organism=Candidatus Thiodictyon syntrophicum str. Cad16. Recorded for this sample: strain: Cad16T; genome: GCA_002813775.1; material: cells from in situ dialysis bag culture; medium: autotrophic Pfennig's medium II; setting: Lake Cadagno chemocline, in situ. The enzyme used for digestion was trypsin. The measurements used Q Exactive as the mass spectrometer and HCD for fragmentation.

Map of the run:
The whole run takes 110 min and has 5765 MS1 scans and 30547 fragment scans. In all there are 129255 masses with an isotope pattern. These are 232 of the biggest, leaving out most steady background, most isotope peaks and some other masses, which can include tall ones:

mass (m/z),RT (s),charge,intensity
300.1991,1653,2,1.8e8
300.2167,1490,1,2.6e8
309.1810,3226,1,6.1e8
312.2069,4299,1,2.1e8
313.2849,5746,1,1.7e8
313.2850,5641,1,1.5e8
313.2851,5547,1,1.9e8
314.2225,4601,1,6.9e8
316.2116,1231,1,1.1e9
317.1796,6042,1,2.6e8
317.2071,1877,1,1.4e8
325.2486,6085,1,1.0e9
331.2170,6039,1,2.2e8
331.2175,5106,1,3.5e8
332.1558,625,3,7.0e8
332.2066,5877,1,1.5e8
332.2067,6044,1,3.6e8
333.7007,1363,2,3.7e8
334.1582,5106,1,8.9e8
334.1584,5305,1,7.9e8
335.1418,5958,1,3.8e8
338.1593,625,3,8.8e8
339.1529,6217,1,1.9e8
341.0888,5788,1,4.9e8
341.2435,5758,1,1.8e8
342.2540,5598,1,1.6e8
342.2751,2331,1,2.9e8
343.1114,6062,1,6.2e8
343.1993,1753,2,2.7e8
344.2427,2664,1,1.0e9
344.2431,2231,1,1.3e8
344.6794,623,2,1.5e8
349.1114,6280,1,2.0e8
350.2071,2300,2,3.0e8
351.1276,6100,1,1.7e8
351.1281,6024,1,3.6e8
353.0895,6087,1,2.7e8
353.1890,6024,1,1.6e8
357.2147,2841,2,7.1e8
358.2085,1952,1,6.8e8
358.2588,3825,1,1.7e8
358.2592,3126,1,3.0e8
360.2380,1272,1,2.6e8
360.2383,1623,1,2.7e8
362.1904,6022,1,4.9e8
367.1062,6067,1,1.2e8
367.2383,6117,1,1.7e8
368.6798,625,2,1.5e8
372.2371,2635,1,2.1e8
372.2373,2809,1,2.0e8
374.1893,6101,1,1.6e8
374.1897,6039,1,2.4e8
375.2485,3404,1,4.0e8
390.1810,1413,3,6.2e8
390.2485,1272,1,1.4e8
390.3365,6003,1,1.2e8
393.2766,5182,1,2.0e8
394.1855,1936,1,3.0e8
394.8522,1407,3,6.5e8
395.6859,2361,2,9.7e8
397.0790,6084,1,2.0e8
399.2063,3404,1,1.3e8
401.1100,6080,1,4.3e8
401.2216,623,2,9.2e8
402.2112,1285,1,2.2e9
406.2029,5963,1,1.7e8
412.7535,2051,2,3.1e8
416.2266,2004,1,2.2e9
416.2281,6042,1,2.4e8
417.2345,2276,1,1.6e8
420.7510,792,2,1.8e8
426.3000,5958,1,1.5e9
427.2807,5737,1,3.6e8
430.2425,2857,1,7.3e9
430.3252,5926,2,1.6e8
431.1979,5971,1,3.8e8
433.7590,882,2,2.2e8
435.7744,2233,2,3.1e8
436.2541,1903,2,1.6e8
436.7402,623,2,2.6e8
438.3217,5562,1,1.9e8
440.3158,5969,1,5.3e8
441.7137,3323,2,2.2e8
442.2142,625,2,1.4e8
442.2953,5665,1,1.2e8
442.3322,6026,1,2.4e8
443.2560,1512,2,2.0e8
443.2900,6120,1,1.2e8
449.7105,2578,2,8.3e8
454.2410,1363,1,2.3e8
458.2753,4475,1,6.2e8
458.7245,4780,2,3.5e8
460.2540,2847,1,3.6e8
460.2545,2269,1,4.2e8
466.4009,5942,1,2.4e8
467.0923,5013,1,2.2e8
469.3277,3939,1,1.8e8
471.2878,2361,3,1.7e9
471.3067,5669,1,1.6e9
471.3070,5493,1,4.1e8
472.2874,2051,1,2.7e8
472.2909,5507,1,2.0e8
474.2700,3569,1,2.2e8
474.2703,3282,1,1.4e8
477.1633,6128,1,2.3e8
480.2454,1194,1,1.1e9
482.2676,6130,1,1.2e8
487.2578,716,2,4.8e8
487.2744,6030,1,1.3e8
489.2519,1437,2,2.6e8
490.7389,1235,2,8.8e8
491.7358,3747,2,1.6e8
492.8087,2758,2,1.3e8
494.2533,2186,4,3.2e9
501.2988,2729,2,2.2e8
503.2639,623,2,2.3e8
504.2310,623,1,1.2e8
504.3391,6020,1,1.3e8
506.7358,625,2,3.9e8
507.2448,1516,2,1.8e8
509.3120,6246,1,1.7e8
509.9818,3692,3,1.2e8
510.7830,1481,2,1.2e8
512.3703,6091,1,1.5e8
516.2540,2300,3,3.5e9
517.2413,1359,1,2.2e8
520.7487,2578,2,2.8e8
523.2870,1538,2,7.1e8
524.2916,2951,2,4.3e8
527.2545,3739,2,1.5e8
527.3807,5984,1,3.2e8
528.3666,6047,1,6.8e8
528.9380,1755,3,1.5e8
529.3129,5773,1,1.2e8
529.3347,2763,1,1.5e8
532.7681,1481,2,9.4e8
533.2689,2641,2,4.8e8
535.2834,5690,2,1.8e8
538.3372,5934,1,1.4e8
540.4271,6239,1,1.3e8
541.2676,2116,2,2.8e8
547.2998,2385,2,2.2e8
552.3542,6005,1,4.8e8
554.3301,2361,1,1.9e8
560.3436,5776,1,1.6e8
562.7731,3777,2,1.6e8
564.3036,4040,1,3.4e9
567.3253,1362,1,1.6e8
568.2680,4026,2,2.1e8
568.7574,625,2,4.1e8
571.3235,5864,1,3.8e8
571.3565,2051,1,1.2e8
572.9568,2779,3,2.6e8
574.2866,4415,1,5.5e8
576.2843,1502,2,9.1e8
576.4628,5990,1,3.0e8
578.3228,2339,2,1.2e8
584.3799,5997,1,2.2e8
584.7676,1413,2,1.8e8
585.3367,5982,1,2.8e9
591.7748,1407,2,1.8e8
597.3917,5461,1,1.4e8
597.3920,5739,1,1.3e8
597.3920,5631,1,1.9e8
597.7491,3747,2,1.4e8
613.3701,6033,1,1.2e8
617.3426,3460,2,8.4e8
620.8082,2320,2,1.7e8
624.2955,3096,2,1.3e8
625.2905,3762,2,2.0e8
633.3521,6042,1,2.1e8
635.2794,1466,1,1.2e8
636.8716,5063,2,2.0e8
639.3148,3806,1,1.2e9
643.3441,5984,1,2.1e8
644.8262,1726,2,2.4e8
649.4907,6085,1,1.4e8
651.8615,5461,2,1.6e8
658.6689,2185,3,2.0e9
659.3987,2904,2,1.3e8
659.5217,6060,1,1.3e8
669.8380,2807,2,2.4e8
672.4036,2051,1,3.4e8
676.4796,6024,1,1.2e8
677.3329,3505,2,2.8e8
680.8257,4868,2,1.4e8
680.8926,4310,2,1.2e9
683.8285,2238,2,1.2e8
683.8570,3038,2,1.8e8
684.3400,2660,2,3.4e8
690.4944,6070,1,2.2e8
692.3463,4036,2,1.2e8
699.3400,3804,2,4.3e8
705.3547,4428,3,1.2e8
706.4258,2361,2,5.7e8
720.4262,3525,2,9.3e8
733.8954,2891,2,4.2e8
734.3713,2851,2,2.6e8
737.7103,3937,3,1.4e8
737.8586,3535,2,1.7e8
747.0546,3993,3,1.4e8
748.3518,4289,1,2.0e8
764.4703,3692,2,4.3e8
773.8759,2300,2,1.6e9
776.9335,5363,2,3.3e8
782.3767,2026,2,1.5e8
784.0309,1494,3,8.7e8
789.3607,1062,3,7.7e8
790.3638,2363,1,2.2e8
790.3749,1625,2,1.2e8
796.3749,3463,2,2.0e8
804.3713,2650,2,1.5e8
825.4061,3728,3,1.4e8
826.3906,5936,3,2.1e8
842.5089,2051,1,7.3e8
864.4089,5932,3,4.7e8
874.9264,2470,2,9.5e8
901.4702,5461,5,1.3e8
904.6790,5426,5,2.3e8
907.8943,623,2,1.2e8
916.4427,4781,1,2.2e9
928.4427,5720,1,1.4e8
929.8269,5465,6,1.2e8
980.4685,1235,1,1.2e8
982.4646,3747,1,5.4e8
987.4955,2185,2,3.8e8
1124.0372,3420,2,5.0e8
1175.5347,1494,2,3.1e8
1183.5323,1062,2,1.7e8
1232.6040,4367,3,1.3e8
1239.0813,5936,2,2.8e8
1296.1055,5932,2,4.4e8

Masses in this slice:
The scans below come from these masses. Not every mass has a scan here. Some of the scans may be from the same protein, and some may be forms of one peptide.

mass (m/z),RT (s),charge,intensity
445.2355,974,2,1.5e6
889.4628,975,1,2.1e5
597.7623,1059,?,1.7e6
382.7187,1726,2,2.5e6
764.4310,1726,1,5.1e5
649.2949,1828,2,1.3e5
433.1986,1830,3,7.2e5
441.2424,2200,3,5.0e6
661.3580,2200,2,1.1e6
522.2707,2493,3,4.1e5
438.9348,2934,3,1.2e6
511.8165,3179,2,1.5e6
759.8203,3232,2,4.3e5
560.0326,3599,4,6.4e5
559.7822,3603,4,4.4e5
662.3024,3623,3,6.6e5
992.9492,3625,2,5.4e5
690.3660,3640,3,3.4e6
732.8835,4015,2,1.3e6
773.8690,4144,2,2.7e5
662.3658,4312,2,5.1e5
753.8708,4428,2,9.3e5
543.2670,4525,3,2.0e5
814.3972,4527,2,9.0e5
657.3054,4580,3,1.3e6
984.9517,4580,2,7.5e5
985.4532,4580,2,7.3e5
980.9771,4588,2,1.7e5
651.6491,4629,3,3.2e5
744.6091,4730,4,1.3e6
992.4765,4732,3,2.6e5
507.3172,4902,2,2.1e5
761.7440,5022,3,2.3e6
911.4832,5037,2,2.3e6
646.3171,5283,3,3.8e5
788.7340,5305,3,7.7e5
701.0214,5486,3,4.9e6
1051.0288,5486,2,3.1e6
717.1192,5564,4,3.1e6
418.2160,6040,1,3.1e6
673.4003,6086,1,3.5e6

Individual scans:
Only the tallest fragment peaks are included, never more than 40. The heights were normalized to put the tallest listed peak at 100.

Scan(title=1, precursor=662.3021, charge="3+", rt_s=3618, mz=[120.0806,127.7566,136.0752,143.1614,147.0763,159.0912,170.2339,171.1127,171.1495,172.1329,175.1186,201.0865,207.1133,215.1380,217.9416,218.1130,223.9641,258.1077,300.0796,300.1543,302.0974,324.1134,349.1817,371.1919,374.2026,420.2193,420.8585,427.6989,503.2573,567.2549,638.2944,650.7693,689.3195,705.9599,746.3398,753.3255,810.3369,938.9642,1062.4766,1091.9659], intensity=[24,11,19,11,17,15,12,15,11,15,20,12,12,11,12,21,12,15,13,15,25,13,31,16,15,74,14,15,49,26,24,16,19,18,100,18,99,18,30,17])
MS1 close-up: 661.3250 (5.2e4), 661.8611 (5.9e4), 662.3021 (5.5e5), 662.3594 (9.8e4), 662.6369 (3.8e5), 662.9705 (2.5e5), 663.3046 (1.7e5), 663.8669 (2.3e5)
Best hit: LGEAYQVADDLGDAM[Oxidation]ASSR
P(correct): 99%
Fragment annotation: 175.1186 is y(1); 349.1817 is y(3); 420.2193 is y(4); 567.2549 is y(5); 638.2944 is y(6); 753.3255 is y(7); 810.3369 is y(8); 171.1127 is b(2); 300.1543 is b(3); 371.1919 is b(4); 1062.4766 is b(10); 503.2573 is y(5)-CH4SO; 689.3195 is y(7)-CH4SO; 746.3398 is y(8)-CH4SO; 201.0865 is internal EA; 258.1077 is internal GEA; 302.0974 is internal ADD; 136.0752 is immonium Y

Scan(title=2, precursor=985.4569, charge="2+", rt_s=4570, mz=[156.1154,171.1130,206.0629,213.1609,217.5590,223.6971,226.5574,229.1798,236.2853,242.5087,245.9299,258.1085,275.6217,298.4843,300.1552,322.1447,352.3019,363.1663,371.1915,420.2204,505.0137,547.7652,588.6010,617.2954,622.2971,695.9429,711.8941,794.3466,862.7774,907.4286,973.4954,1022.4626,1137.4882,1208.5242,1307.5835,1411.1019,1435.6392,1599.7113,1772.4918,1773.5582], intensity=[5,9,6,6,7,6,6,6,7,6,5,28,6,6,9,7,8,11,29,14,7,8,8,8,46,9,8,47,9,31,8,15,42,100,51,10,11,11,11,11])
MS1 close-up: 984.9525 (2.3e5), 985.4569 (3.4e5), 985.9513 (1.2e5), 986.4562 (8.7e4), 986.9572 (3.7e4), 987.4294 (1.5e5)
Best hit: LGEAYQVADDLGDAMASSR as its M+1 isotope
P(correct): 99%
Fragment annotation: 420.2204 is y(4); 622.2971 is y(6); 794.3466 is y(8); 907.4286 is y(9); 1022.4626 is y(10); 1137.4882 is y(11); 1208.5242 is y(12); 1307.5835 is y(13); 1435.6392 is y(14); 171.1130 is b(2); 300.1552 is b(3); 371.1915 is b(4); 258.1085 is internal GEA; 363.1663 is internal AYQ

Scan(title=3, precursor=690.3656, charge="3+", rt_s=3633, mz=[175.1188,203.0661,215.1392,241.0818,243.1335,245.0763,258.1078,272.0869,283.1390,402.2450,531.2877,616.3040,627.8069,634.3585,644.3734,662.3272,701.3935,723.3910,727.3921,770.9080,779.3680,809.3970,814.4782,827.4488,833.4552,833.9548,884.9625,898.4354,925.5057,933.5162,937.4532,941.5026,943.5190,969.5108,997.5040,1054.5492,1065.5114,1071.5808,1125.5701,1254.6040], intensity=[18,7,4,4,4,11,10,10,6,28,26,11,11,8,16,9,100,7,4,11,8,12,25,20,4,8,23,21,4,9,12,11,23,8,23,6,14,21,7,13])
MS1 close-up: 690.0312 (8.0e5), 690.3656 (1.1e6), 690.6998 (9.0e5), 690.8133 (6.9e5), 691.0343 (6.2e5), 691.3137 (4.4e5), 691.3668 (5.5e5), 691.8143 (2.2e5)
Best hit: DSSLGRPNAVQELGIEGAVR as its M+1 isotope
P(correct): 99%
Fragment annotation: 175.1188 is y(1); 402.2450 is y(4); 531.2877 is y(5); 644.3734 is y(6); 701.3935 is y(7); 814.4782 is y(8); 943.5190 is y(9); 1071.5808 is y(10); 833.4552 is y(16)²⁺; 933.5162 is y(18)²⁺; 203.0661 is b(2); 616.3040 is b(6); 898.4354 is b(9); 997.5040 is b(10); 1125.5701 is b(11); 1254.6040 is b(12); 627.8069 is b(12)²⁺; 925.5057 is y(9)-H2O; 1054.5492 is y(10)-NH3; 272.0869 is b(3)-H2O; 809.3970 is b(8)-H2O; 969.5108 is a(10); 215.1392 is internal EL-CO; 243.1335 is internal EL; 258.1078 is internal QE; 283.1390 is internal PNA; 833.9548 is y(16)²⁺ 13C

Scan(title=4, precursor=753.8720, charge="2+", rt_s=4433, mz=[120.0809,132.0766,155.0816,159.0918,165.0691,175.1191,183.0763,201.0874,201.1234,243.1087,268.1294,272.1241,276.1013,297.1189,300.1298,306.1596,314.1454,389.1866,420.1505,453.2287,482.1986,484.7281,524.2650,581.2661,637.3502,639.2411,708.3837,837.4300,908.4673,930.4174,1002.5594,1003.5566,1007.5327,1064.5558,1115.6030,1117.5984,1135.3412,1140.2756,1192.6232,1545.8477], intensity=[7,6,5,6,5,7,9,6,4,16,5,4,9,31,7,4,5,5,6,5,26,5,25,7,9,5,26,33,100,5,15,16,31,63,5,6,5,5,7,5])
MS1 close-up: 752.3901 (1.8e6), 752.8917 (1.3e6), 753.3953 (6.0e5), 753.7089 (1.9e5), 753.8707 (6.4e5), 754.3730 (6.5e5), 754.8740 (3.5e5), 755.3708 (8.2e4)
Best hit: EANQGVAEAIAFMR
P(correct): 99%
Fragment annotation: 175.1191 is y(1); 306.1596 is y(2); 453.2287 is y(3); 524.2650 is y(4); 637.3502 is y(5); 708.3837 is y(6); 837.4300 is y(7); 908.4673 is y(8); 1007.5327 is y(9); 1064.5558 is y(10); 1192.6232 is y(11); 201.0874 is b(2); 183.0763 is b(2)-H2O; 297.1189 is b(3)-H2O; 482.1986 is b(5)-H2O; 581.2661 is b(6)-H2O; 243.1087 is internal NQ; 272.1241 is internal AEA; 300.1298 is internal NQG; 314.1454 is internal ANQ; 120.0809 is immonium F

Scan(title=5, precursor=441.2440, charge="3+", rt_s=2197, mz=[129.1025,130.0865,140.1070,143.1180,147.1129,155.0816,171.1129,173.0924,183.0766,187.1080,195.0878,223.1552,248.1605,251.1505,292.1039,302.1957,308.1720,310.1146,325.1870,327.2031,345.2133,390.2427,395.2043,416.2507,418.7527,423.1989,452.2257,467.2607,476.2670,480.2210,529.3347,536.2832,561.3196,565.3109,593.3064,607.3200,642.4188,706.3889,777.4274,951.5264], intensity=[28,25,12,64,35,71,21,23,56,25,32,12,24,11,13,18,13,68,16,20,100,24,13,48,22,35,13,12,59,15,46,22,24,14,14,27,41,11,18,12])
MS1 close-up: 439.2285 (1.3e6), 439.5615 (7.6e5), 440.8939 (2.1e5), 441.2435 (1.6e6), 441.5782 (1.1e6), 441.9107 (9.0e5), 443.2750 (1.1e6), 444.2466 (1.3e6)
Best hit: EAGLDGHIIAPTK
P(correct): 99%
Fragment annotation: 147.1129 is y(1); 248.1605 is y(2); 345.2133 is y(3); 416.2507 is y(4); 529.3347 is y(5); 642.4188 is y(6); 390.2427 is y(7)²⁺; 418.7527 is y(8)²⁺; 951.5264 is y(9); 476.2670 is y(9)²⁺; 561.3196 is y(11)²⁺; 129.1025 is y(1)-H2O; 130.0865 is y(1)-NH3; 327.2031 is y(3)-H2O; 467.2607 is y(9)-H2O²⁺; 183.0766 is b(2)-H2O; 173.0924 is a(2); 143.1180 is internal GL-CO; 171.1129 is internal GL; 195.0878 is internal GH; 223.1552 is internal HI-CO; 251.1505 is internal HI; 308.1720 is internal GHI; 310.1146 is internal DGH; 423.1989 is internal LDGH

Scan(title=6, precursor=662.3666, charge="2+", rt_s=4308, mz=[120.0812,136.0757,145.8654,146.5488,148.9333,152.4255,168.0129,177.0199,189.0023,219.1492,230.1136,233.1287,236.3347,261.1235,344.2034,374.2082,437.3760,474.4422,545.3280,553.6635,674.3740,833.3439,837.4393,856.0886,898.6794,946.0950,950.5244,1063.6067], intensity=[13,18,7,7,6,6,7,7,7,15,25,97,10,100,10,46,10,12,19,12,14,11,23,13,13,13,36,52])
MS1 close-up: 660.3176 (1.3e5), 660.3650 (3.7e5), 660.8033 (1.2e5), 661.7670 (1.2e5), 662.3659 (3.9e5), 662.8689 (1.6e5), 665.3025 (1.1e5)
Best hit: PYLIYEGLVEK
P(correct): 99%
Fragment annotation: 545.3280 is y(5); 674.3740 is y(6); 837.4393 is y(7); 950.5244 is y(8); 1063.6067 is y(9); 261.1235 is b(2); 374.2082 is b(3); 233.1287 is a(2); 136.0757 is immonium Y

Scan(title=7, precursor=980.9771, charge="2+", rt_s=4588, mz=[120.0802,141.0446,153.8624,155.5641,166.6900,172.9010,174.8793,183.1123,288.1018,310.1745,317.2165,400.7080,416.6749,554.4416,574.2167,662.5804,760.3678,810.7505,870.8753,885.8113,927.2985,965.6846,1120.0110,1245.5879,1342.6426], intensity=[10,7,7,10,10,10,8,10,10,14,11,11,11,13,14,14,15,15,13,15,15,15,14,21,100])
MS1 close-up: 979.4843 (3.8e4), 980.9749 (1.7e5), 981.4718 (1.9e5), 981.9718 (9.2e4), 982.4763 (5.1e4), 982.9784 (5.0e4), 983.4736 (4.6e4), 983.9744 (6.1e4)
Best hit: QVVEYPGAEIDVQWDGR
P(correct): 60%
Fragment annotation: 760.3678 is y(6); 1245.5879 is y(11); 1342.6426 is y(12); 310.1745 is b(3)-NH3

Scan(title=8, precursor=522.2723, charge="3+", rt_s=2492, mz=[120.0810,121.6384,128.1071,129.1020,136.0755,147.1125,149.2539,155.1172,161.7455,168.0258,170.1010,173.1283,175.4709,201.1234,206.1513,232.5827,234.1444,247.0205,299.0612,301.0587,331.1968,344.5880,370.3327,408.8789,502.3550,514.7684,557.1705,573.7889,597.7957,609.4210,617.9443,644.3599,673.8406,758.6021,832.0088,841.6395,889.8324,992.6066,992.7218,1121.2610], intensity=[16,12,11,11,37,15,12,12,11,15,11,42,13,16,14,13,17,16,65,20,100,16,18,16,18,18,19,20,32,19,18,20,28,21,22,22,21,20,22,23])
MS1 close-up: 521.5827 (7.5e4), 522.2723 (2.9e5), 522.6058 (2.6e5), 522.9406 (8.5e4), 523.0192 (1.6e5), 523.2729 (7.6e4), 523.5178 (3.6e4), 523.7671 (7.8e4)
Best hit: VTFAHTTYAELPSK
P(correct): 90%
Fragment annotation: 147.1125 is y(1); 234.1444 is y(2); 331.1968 is y(3); 644.3599 is y(6); 573.7889 is y(10)²⁺; 201.1234 is b(2); 129.1020 is y(1)-H2O; 673.8406 is y(12)-H2O²⁺; 173.1283 is a(2); 120.0810 is immonium F; 136.0755 is immonium Y

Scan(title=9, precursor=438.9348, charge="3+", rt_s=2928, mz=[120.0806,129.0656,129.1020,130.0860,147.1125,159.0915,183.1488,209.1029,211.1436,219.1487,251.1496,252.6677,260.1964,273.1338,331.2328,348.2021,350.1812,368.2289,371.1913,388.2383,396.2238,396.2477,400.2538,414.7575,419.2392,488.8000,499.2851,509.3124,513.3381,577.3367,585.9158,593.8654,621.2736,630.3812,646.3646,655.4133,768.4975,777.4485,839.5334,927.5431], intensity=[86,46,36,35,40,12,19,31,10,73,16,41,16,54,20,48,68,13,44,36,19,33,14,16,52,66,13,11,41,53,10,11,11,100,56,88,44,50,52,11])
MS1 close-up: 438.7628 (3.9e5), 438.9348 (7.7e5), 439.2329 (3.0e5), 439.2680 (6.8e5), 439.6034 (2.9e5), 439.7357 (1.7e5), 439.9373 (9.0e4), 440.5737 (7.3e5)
Best hit: GAPLHALGGPLAIK
P(correct): 99%
Fragment annotation: 147.1125 is y(1); 260.1964 is y(2); 331.2328 is y(3); 655.4133 is y(7); 768.4975 is y(8); 839.5334 is y(9); 488.8000 is y(10)²⁺; 593.8654 is y(12)²⁺; 396.2477 is y(12)³⁺; 129.0656 is b(2); 129.1020 is y(1)-H2O; 130.0860 is y(1)-NH3; 348.2021 is internal PLH; 419.2392 is internal APLH

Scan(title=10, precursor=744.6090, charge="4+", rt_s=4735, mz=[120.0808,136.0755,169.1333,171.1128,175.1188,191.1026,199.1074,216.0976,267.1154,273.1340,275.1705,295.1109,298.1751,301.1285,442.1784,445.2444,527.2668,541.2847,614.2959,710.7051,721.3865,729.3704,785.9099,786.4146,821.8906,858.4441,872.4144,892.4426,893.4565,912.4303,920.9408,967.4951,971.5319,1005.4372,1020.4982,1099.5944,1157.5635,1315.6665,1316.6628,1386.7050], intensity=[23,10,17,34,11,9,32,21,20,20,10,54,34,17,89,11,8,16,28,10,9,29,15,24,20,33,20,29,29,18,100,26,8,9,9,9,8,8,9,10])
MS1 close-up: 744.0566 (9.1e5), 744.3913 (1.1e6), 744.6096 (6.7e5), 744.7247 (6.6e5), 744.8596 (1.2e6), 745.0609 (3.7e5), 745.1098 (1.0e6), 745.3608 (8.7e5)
Best hit: NWSEVYSVGIPTIDEQHQGFFAASHR
P(correct): 90%
Fragment annotation: 175.1188 is y(1); 541.2847 is y(5); 892.4426 is y(8); 1020.4982 is y(9); 1157.5635 is y(10); 821.8906 is y(14)²⁺; 872.4144 is y(15)²⁺; 920.9408 is y(16)²⁺; 614.2959 is y(16)³⁺; 301.1285 is b(2); 191.1026 is y(3)-H2O²⁺; 912.4303 is y(16)-NH3²⁺; 1005.4372 is b(9)-NH3; 273.1340 is a(2); 120.0808 is immonium F; 136.0755 is immonium Y
Looks chimeric with: TPVFSQIAASEQIHFDALGAK/3 at m/z 744.06, with 199.1074 is b(2); 275.1705 is y(3); 298.1751 is b(3); 445.2444 is b(4); 721.3865 is y(7); 858.4441 is y(8); 971.5319 is y(9); 1099.5944 is y(10); 1315.6665 is y(12); 1386.7050 is y(13)

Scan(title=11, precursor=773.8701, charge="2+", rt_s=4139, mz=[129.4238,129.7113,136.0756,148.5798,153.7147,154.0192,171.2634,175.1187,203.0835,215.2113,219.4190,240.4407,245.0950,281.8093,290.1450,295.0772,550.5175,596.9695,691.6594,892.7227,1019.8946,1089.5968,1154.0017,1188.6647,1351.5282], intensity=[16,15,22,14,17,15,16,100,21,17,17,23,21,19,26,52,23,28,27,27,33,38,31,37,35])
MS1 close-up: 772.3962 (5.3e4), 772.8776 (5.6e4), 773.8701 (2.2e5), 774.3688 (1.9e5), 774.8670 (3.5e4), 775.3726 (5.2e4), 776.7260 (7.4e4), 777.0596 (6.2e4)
Best hit: no confident match

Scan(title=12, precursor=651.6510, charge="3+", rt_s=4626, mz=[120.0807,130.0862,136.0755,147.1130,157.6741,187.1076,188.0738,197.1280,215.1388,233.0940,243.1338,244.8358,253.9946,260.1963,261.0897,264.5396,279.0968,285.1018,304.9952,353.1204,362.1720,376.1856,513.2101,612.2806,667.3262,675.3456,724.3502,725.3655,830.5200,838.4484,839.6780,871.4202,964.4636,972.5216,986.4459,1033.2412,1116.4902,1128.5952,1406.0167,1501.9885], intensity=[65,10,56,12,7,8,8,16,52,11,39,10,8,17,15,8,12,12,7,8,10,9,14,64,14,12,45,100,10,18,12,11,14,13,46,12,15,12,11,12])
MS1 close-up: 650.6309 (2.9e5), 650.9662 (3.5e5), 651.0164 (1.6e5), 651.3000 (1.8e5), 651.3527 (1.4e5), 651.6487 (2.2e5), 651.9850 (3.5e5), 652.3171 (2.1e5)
Best hit: HM[Oxidation]VEVLIEDFGYEDLK
P(correct): 99%
Fragment annotation: 147.1130 is y(1); 260.1963 is y(2); 667.3262 is y(5); 724.3502 is y(6); 871.4202 is y(7); 986.4459 is y(8); 285.1018 is b(2); 513.2101 is b(4); 612.2806 is b(5); 725.3655 is b(6); 838.4484 is b(7); 130.0862 is y(1)-NH3; 215.1388 is internal IE-CO; 243.1338 is internal IE; 120.0807 is immonium F; 136.0755 is immonium Y

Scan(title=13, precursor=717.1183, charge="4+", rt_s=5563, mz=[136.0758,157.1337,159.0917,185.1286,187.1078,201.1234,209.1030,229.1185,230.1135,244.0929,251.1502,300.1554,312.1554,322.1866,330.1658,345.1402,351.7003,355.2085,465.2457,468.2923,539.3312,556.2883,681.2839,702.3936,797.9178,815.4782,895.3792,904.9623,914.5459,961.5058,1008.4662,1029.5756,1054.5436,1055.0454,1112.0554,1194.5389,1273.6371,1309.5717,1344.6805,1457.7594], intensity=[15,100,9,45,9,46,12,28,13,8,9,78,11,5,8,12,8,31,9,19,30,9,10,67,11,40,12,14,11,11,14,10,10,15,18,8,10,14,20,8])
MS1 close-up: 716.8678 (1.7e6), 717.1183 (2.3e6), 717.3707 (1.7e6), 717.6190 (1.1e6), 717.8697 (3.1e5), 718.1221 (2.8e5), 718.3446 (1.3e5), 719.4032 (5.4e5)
Best hit: ALDLTQDWLVDHIADEDVLYALHAK as its M+1 isotope
P(correct): 99%
Fragment annotation: 355.2085 is y(3); 468.2923 is y(4); 539.3312 is y(5); 702.3936 is y(6); 351.7003 is y(6)²⁺; 815.4782 is y(7); 914.5459 is y(8); 1029.5756 is y(9); 1273.6371 is y(11); 1344.6805 is y(12); 1457.7594 is y(13); 797.9178 is y(14)²⁺; 904.9623 is y(16)²⁺; 961.5058 is y(17)²⁺; 1054.5436 is y(18)²⁺; 1112.0554 is y(19)²⁺; 185.1286 is b(2); 300.1554 is b(3); 201.1234 is y(2)-NH3; 157.1337 is a(2); 209.1030 is internal HA; 229.1185 is internal LD; 230.1135 is internal TQ; 244.0929 is internal QD; 251.1502 is internal HI; 312.1554 is internal DLT-H2O; 322.1866 is internal HIA; 330.1658 is internal DLT; 345.1402 is internal TQD; 465.2457 is internal LVDH; 136.0758 is immonium Y; 159.0917 is immonium W; 1055.0454 is y(18)²⁺ 13C

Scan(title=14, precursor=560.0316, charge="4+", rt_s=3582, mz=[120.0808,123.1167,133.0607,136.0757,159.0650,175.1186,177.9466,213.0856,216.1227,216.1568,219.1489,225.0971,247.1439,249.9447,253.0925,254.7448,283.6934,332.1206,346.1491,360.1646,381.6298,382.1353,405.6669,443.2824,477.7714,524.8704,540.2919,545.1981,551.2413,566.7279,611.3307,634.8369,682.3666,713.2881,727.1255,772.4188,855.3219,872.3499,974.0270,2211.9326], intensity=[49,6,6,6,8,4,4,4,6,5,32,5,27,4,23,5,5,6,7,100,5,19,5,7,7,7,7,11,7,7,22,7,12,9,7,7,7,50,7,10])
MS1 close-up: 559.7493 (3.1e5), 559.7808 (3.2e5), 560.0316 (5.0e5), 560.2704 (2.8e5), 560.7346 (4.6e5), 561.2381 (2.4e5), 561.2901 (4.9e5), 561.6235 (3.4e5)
Best hit: DHEYPALAAHQALHAAFFAR as its M+1 isotope
P(correct): 90%
Fragment annotation: 175.1186 is y(1); 540.2919 is y(4); 611.3307 is y(5); 682.3666 is y(6); 634.8369 is y(11)²⁺; 253.0925 is b(2); 382.1353 is b(3); 545.1981 is b(4); 713.2881 is b(6); 225.0971 is a(2); 120.0808 is immonium F; 136.0757 is immonium Y

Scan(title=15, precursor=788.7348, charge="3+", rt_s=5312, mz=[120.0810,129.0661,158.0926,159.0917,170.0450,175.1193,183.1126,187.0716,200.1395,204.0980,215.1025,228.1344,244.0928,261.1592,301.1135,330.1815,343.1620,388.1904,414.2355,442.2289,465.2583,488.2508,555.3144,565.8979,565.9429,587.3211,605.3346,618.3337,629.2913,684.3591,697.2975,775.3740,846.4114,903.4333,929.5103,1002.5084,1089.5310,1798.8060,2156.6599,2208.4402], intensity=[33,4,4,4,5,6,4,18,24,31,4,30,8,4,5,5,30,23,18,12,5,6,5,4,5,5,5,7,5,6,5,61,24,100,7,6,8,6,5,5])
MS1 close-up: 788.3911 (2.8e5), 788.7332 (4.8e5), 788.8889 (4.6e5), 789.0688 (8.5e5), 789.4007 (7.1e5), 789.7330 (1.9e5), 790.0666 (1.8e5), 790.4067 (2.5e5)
Best hit: TGSLFVAATVAGAESVGAPTESWR
P(correct): 90%
Fragment annotation: 175.1193 is y(1); 775.3740 is y(6); 388.1904 is y(6)²⁺; 846.4114 is y(7); 903.4333 is y(8); 1002.5084 is y(9); 1089.5310 is y(10); 605.3346 is b(6); 158.0926 is y(1)-NH3; 488.2508 is b(5)-H2O; 587.3211 is b(6)-H2O; 929.5103 is b(10)-H2O; 129.0661 is internal AG; 228.1344 is internal VAG; 261.1592 is internal LF; 120.0810 is immonium F; 159.0917 is immonium W

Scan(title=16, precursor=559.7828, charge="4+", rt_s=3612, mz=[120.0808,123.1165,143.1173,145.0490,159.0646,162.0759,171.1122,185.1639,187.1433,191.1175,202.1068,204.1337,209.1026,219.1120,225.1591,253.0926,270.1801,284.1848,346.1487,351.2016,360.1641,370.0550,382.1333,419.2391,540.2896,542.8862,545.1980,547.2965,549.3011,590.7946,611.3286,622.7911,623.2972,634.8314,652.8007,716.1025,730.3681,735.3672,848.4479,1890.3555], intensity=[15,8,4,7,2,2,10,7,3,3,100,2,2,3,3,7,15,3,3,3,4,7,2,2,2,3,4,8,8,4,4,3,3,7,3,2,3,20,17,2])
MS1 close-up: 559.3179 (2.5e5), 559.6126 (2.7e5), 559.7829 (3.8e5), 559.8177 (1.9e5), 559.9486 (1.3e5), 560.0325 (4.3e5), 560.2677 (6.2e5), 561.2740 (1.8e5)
Best hit: DHEYPALAAHQALHAAFFAR
P(correct): 90%
Fragment annotation: 540.2896 is y(4); 611.3286 is y(5); 634.8314 is y(11)²⁺; 253.0926 is b(2); 382.1333 is b(3); 545.1980 is b(4); 652.8007 is b(12)²⁺; 120.0808 is immonium F

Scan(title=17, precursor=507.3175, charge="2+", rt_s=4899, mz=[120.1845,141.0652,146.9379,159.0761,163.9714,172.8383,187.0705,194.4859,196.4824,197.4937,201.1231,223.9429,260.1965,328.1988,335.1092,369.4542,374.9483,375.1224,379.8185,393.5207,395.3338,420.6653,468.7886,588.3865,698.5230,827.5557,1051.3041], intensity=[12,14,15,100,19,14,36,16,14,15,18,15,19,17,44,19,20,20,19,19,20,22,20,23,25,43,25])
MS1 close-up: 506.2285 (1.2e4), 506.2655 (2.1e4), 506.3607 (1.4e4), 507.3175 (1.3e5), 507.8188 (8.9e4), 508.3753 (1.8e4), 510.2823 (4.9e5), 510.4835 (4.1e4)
Best hit: DAEVLLLIK
P(correct): 45%
Fragment annotation: 260.1965 is y(2); 698.5230 is y(6); 827.5557 is y(7); 187.0705 is b(2); 159.0761 is a(2)

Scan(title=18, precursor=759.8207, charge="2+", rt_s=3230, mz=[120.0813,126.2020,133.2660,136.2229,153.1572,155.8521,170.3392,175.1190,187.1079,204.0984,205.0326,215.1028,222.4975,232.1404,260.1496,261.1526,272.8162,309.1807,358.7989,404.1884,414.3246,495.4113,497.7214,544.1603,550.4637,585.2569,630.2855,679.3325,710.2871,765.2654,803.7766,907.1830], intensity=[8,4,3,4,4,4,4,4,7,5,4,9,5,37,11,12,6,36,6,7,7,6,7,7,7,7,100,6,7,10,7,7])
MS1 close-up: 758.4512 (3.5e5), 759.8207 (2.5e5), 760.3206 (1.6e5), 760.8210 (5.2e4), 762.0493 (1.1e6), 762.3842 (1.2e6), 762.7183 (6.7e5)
Best hit: unassigned

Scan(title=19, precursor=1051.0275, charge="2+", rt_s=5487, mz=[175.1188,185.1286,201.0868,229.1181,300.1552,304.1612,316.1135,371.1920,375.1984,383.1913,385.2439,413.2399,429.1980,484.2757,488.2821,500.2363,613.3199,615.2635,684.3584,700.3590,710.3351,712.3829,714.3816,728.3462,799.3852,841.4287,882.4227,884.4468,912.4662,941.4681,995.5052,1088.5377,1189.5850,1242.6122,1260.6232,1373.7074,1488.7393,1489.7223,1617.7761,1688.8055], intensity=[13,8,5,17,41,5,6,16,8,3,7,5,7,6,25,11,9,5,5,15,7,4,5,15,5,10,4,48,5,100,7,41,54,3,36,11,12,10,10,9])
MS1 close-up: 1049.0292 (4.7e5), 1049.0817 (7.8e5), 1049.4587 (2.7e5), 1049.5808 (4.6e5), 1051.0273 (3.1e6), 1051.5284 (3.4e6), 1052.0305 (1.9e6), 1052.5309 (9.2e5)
Best hit: LDALAEDLATFGPSPDLAER
P(correct): 99%
Fragment annotation: 175.1188 is y(1); 304.1612 is y(2); 375.1984 is y(3); 488.2821 is y(4); 700.3590 is y(6); 884.4468 is y(8); 941.4681 is y(9); 1088.5377 is y(10); 1189.5850 is y(11); 1260.6232 is y(12); 1373.7074 is y(13); 1488.7393 is y(14); 1617.7761 is y(15); 1688.8055 is y(16); 229.1181 is b(2); 300.1552 is b(3); 413.2399 is b(4); 484.2757 is b(5); 613.3199 is b(6); 728.3462 is b(7); 841.4287 is b(8); 912.4662 is b(9); 1242.6122 is y(12)-H2O; 710.3351 is b(7)-H2O; 995.5052 is b(10)-H2O; 385.2439 is a(4); 185.1286 is internal AL; 201.0868 is internal AE; 316.1135 is internal AED; 371.1920 is internal DALA; 429.1980 is internal LAED

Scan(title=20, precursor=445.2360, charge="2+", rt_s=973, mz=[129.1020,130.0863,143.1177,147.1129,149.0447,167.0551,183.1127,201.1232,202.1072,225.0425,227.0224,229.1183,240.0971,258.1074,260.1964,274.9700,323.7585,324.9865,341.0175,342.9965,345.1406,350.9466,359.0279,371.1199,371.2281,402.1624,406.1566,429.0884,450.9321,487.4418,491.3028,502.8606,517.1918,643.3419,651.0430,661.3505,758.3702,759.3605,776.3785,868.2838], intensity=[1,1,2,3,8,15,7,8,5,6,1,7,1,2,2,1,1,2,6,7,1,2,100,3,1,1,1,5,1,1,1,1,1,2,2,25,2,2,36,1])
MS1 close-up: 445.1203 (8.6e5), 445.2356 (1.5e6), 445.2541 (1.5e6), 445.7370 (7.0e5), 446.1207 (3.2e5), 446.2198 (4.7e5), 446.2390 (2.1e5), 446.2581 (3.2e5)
Best hit: IDGSEQLK
P(correct): 85%
Fragment annotation: 147.1129 is y(1); 260.1964 is y(2); 661.3505 is y(6); 776.3785 is y(7); 229.1183 is b(2); 129.1020 is y(1)-H2O; 130.0863 is y(1)-NH3; 371.2281 is y(3)-NH3; 643.3419 is y(6)-H2O; 758.3702 is y(7)-H2O; 201.1232 is a(2); 345.1406 is internal SEQ; 402.1624 is internal GSEQ

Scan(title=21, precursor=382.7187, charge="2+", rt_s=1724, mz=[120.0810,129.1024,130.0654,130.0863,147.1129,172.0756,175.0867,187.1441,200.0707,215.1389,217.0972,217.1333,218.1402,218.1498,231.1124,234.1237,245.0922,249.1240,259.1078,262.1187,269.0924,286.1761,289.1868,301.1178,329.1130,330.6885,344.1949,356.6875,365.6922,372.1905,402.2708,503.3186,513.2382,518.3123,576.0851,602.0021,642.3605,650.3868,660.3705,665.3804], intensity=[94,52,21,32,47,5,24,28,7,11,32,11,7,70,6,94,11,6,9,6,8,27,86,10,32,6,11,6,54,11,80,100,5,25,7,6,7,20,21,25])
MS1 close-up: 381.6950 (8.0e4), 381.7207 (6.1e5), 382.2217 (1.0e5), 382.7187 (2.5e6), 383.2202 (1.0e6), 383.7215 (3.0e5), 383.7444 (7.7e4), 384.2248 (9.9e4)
Best hit: NFTLAAK
P(correct): 99%
Fragment annotation: 147.1129 is y(1); 218.1498 is y(2); 289.1868 is y(3); 402.2708 is y(4); 503.3186 is y(5); 650.3868 is y(6); 262.1187 is b(2); 129.1024 is y(1)-H2O; 130.0863 is y(1)-NH3; 245.0922 is b(2)-NH3; 234.1237 is a(2); 187.1441 is internal TL-CO; 215.1389 is internal TL; 231.1124 is internal FT-H2O; 249.1240 is internal FT; 286.1761 is internal TLA; 120.0810 is immonium F

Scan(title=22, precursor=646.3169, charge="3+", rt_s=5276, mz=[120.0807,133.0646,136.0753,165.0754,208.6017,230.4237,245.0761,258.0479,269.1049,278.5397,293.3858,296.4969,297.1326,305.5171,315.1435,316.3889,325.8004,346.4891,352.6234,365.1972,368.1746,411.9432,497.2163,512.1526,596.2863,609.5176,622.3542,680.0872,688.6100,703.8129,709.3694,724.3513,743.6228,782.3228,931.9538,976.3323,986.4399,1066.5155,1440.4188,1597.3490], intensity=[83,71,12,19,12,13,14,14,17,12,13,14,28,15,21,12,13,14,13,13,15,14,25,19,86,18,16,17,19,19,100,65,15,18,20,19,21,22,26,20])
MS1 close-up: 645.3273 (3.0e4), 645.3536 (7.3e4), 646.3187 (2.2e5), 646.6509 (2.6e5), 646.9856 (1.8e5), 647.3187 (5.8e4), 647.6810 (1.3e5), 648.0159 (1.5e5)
Relative to scan 12, this peptide measures about 16.00 Da lighter. Shared peaks include scan 12's y(6) and y(8). Moved by the same mass: that scan's b(2) to 269.1049, b(4) to 497.2163, b(5) to 596.2863, b(6) to 709.3694.
Best hit: HMVEVLIEDFGYEDLK
P(correct): 99%
Fragment annotation: 724.3513 is y(6); 986.4399 is y(8); 269.1049 is b(2); 368.1746 is b(3); 497.2163 is b(4); 596.2863 is b(5); 709.3694 is b(6); 1066.5155 is b(9); 245.0761 is internal ED; 120.0807 is immonium F; 136.0753 is immonium Y

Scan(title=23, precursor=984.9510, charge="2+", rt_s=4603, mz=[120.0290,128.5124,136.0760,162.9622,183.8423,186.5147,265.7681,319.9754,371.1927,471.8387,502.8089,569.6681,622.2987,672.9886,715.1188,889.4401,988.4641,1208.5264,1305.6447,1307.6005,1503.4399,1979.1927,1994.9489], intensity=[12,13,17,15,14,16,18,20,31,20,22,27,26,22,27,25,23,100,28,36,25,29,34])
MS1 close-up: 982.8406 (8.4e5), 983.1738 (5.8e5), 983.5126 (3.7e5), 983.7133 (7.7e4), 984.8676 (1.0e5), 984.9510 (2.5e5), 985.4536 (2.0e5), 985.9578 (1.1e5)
Best hit: LGEAYQVADDLGDAMASSR
P(correct): 60%
Fragment annotation: 622.2987 is y(6); 1208.5264 is y(12); 1307.6005 is y(13); 371.1927 is b(4); 136.0760 is immonium Y

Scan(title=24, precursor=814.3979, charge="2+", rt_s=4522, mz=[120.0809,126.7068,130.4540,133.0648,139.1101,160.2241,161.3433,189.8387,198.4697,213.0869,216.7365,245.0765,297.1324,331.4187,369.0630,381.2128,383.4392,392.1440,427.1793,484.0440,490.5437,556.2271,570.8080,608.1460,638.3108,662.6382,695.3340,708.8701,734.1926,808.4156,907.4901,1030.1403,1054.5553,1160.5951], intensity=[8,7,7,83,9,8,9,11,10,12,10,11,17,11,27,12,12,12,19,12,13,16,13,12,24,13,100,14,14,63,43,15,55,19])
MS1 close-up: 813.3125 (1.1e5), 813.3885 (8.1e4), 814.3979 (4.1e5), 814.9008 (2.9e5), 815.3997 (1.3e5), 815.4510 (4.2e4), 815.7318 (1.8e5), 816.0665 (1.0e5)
Best hit: ESLDEFVIGQEYAK
P(correct): 90%
Fragment annotation: 381.2128 is y(3); 638.3108 is y(5); 695.3340 is y(6); 808.4156 is y(7); 907.4901 is y(8); 1054.5553 is y(9); 427.1793 is b(4)-H2O; 556.2271 is b(5)-H2O; 245.0765 is internal DE; 392.1440 is internal DEF; 120.0809 is immonium F

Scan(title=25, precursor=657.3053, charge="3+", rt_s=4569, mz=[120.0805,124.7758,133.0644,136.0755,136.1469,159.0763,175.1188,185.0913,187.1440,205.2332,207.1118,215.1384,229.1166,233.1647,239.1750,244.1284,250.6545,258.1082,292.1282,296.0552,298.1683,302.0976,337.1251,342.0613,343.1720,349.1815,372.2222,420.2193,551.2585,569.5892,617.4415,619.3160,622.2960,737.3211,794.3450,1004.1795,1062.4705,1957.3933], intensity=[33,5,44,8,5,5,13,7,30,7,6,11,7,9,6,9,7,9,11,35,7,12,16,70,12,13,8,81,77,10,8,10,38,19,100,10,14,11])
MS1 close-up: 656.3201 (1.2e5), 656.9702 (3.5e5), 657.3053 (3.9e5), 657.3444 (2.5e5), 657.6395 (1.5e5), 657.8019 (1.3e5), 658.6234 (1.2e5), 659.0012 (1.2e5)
Best hit: LGEAYQVADDLGDAMASSR as its M+1 isotope
P(correct): 90%
Fragment annotation: 175.1188 is y(1); 349.1815 is y(3); 420.2193 is y(4); 551.2585 is y(5); 622.2960 is y(6); 737.3211 is y(7); 794.3450 is y(8); 1062.4705 is b(10); 159.0763 is internal AS; 229.1166 is internal DL; 258.1082 is internal GEA; 292.1282 is internal YQ; 302.0976 is internal ADD; 136.0755 is immonium Y

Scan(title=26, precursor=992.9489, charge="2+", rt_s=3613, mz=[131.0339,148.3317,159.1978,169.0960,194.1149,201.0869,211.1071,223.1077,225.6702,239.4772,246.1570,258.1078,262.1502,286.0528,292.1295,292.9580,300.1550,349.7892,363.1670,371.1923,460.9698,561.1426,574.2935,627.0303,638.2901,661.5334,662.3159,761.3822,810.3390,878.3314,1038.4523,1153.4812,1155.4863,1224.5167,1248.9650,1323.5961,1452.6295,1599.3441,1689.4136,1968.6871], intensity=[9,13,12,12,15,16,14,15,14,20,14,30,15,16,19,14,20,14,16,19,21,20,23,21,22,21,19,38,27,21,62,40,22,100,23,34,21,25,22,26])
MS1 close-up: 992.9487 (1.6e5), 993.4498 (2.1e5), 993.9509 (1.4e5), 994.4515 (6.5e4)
The same neutral mass as scan 1, in a different charge state and at about the same time. Shared peaks include scan 1's b(3), b(4), y(6) and y(8).
Best hit: LGEAYQVADDLGDAM[Oxidation]ASSR
P(correct): 99%
Fragment annotation: 262.1502 is y(2); 638.2901 is y(6); 810.3390 is y(8); 1038.4523 is y(10); 1153.4812 is y(11); 1224.5167 is y(12); 1323.5961 is y(13); 300.1550 is b(3); 371.1923 is b(4); 662.3159 is b(6); 761.3822 is b(7); 574.2935 is y(6)-CH4SO; 201.0869 is internal EA; 258.1078 is internal GEA; 292.1295 is internal YQ; 363.1670 is internal AYQ

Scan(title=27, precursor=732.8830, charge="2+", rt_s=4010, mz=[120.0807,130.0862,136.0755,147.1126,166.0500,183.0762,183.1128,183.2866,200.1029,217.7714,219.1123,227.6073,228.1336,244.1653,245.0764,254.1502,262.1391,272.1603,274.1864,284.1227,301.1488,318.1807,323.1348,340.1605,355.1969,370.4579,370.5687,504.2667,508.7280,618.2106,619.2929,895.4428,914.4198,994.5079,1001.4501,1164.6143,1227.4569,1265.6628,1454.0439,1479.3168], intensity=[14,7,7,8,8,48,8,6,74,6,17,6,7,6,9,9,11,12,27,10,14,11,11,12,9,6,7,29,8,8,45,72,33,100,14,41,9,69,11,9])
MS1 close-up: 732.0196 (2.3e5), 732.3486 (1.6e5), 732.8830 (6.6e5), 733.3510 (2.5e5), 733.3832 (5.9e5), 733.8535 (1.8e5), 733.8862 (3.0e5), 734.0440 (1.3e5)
Best hit: AQTGIVYIDEIDK
P(correct): 99%
Fragment annotation: 147.1126 is y(1); 262.1391 is y(2); 504.2667 is y(4); 619.2929 is y(5); 895.4428 is y(7); 994.5079 is y(8); 1164.6143 is y(10); 1265.6628 is y(11); 200.1029 is b(2); 301.1488 is b(3); 130.0862 is y(1)-NH3; 183.0762 is b(2)-NH3; 284.1227 is b(3)-NH3; 340.1605 is b(4)-H2O; 245.0764 is internal DE; 254.1502 is internal TGI-H2O; 272.1603 is internal TGI; 136.0755 is immonium Y

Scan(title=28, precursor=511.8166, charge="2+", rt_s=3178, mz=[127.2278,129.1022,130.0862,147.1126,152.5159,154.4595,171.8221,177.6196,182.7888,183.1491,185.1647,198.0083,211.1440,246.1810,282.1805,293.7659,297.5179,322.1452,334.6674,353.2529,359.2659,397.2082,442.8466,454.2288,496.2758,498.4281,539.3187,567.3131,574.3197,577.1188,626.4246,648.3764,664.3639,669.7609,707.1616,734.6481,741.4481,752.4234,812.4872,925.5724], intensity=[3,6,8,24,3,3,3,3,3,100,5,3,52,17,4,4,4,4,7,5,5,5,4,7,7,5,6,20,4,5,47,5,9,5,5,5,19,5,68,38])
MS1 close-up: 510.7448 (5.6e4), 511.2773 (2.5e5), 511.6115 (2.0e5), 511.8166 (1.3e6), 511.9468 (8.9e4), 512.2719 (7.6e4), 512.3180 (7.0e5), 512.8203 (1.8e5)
Best hit: PLADGPLLVK
P(correct): 99%
Fragment annotation: 147.1126 is y(1); 246.1810 is y(2); 359.2659 is y(3); 626.4246 is y(6); 741.4481 is y(7); 812.4872 is y(8); 925.5724 is y(9); 211.1440 is b(2); 282.1805 is b(3); 397.2082 is b(4); 454.2288 is b(5); 664.3639 is b(7); 129.1022 is y(1)-H2O; 130.0862 is y(1)-NH3; 183.1491 is a(2)

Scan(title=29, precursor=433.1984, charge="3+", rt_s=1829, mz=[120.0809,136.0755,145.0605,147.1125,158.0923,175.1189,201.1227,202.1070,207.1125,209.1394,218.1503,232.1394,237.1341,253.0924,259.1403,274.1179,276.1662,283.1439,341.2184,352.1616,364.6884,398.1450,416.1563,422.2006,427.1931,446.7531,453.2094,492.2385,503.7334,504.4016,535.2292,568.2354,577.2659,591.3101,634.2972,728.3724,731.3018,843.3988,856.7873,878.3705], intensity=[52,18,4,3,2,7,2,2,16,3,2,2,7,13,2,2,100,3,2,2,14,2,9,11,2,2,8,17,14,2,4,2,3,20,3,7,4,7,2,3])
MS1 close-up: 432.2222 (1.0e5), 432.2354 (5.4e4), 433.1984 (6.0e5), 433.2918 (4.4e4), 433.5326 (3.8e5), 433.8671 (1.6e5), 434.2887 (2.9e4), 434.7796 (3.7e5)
Best hit: GSFYDHVTDTR
P(correct): 99%
Fragment annotation: 175.1189 is y(1); 276.1662 is y(2); 492.2385 is y(4); 591.3101 is y(5); 728.3724 is y(6); 364.6884 is y(6)²⁺; 843.3988 is y(7); 422.2006 is y(7)²⁺; 503.7334 is y(8)²⁺; 577.2659 is y(9)²⁺; 145.0605 is b(2); 158.0923 is y(1)-NH3; 259.1403 is y(2)-NH3; 274.1179 is b(3)-H2O; 427.1931 is p-H2O³⁺; 201.1227 is internal VT; 209.1394 is internal HV-CO; 237.1341 is internal HV; 253.0924 is internal DH; 352.1616 is internal DHV; 416.1563 is internal YDH; 453.2094 is internal DHVT; 120.0809 is immonium F; 136.0755 is immonium Y

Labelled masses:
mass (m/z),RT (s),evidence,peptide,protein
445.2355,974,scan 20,IDGSEQLK,Heterodisulfide reductase (A0A2K8U9Y8)
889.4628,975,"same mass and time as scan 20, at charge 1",IDGSEQLK,Heterodisulfide reductase (A0A2K8U9Y8)
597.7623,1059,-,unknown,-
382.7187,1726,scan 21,NFTLAAK,Heterodisulfide reductase (A0A2K8U9Y8)
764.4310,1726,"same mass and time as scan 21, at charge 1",NFTLAAK,Heterodisulfide reductase (A0A2K8U9Y8)
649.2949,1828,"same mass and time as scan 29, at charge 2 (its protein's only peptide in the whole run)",GSFYDHVTDTR,hydrogenase (acceptor) (A0A2K8UFT7) (rests on one peptide)
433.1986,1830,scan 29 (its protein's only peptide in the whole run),GSFYDHVTDTR,hydrogenase (acceptor) (A0A2K8UFT7) (rests on one peptide)
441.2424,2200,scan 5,EAGLDGHIIAPTK,Heterodisulfide reductase (A0A2K8U9Y8)
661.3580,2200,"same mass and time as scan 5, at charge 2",EAGLDGHIIAPTK,Heterodisulfide reductase (A0A2K8U9Y8)
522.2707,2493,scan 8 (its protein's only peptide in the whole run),VTFAHTTYAELPSK,cysteine desulfurase (A0A2K8U7B3) (rests on one peptide)
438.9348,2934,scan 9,GAPLHALGGPLAIK,Iron-binding zinc finger CDGSH type domain-containing protein (A0A2K8UA10)
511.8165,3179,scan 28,PLADGPLLVK,Iron-binding zinc finger CDGSH type domain-containing protein (A0A2K8UA10)
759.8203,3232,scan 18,unknown,-
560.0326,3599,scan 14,DHEYPALAAHQALHAAFFAR as its M+1 isotope,Hemerythrin (A0A2K8U6Q0)
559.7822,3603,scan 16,DHEYPALAAHQALHAAFFAR,Hemerythrin (A0A2K8U6Q0)
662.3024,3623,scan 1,LGEAYQVADDLGDAM[Oxidation]ASSR,crtE
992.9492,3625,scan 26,LGEAYQVADDLGDAM[Oxidation]ASSR,crtE
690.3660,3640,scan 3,DSSLGRPNAVQELGIEGAVR as its M+1 isotope,crtE
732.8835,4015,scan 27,AQTGIVYIDEIDK,clpX
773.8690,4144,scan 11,unknown,-
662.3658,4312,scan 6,PYLIYEGLVEK,clpX
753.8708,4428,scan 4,EANQGVAEAIAFMR,Hemerythrin (A0A2K8U6Q0)
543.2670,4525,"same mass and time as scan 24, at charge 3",ESLDEFVIGQEYAK,clpX
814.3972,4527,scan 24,ESLDEFVIGQEYAK,clpX
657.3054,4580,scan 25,LGEAYQVADDLGDAMASSR as its M+1 isotope,crtE
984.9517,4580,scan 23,LGEAYQVADDLGDAMASSR (uncertain),"crtE, if the peptide is right"
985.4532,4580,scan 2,LGEAYQVADDLGDAMASSR as its M+1 isotope,crtE
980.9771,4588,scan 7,QVVEYPGAEIDVQWDGR (uncertain),"Iron-binding zinc finger CDGSH type domain-containing protein (A0A2K8UA10), if the peptide is right"
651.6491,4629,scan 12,HM[Oxidation]VEVLIEDFGYEDLK,Heterodisulfide reductase (A0A2K8U9Y8)
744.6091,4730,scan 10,NWSEVYSVGIPTIDEQHQGFFAASHR,Hemerythrin (A0A2K8U6Q0)
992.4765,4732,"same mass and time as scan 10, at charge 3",NWSEVYSVGIPTIDEQHQGFFAASHR,Hemerythrin (A0A2K8U6Q0)
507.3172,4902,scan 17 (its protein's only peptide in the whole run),DAEVLLLIK (only a guess),"Divalent-cation tolerance protein CutA (A0A2K8UG54), if the peptide is right (rests on one peptide)"
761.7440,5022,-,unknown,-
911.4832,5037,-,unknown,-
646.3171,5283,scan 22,HMVEVLIEDFGYEDLK,Heterodisulfide reductase (A0A2K8U9Y8)
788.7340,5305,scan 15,TGSLFVAATVAGAESVGAPTESWR,crtE
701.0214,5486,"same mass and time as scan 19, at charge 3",LDALAEDLATFGPSPDLAER,Hemerythrin (A0A2K8U6Q0)
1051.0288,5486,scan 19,LDALAEDLATFGPSPDLAER,Hemerythrin (A0A2K8U6Q0)
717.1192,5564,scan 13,ALDLTQDWLVDHIADEDVLYALHAK as its M+1 isotope,Hemerythrin (A0A2K8U6Q0)
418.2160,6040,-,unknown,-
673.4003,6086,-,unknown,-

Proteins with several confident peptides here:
- Scans 1, 2, 3, 15, 25 and 26: 3 peptides of CrtE (crtE, G5CKL2, Candidatus Thiodictyon). These scans cover residues 171-194, 200-218 and 227-246 of its 289 residues. Scan 23 may belong here too.
- Scans 4, 10, 13, 14, 16 and 19: 5 peptides of Hemerythrin (THSYN_10140, A0A2K8U6Q0, Candidatus Thiodictyon). These scans cover residues 4-29, 38-51 and 67-131 of its 140 residues.
- Scans 5, 12, 20, 21 and 22: 4 peptides of Heterodisulfide reductase (THSYN_16425, A0A2K8U9Y8, Candidatus Thiodictyon). These scans cover residues 68-74, 99-106, 128-143 and 280-292 of its 300 residues.
- Scans 6, 24 and 27: 3 peptides of ATP-dependent Clp protease ATP-binding subunit ClpX (clpX, A0A2K8UB17, Candidatus Thiodictyon). These scans cover residues 73-86, 177-189 and 409-419 of its 425 residues.
- Scans 9 and 28: 2 peptides of Iron-binding zinc finger CDGSH type domain-containing protein (THSYN_16610, A0A2K8UA10, Candidatus Thiodictyon). These scans cover residues 148-171 of its 216 residues. Scan 7 may belong here too.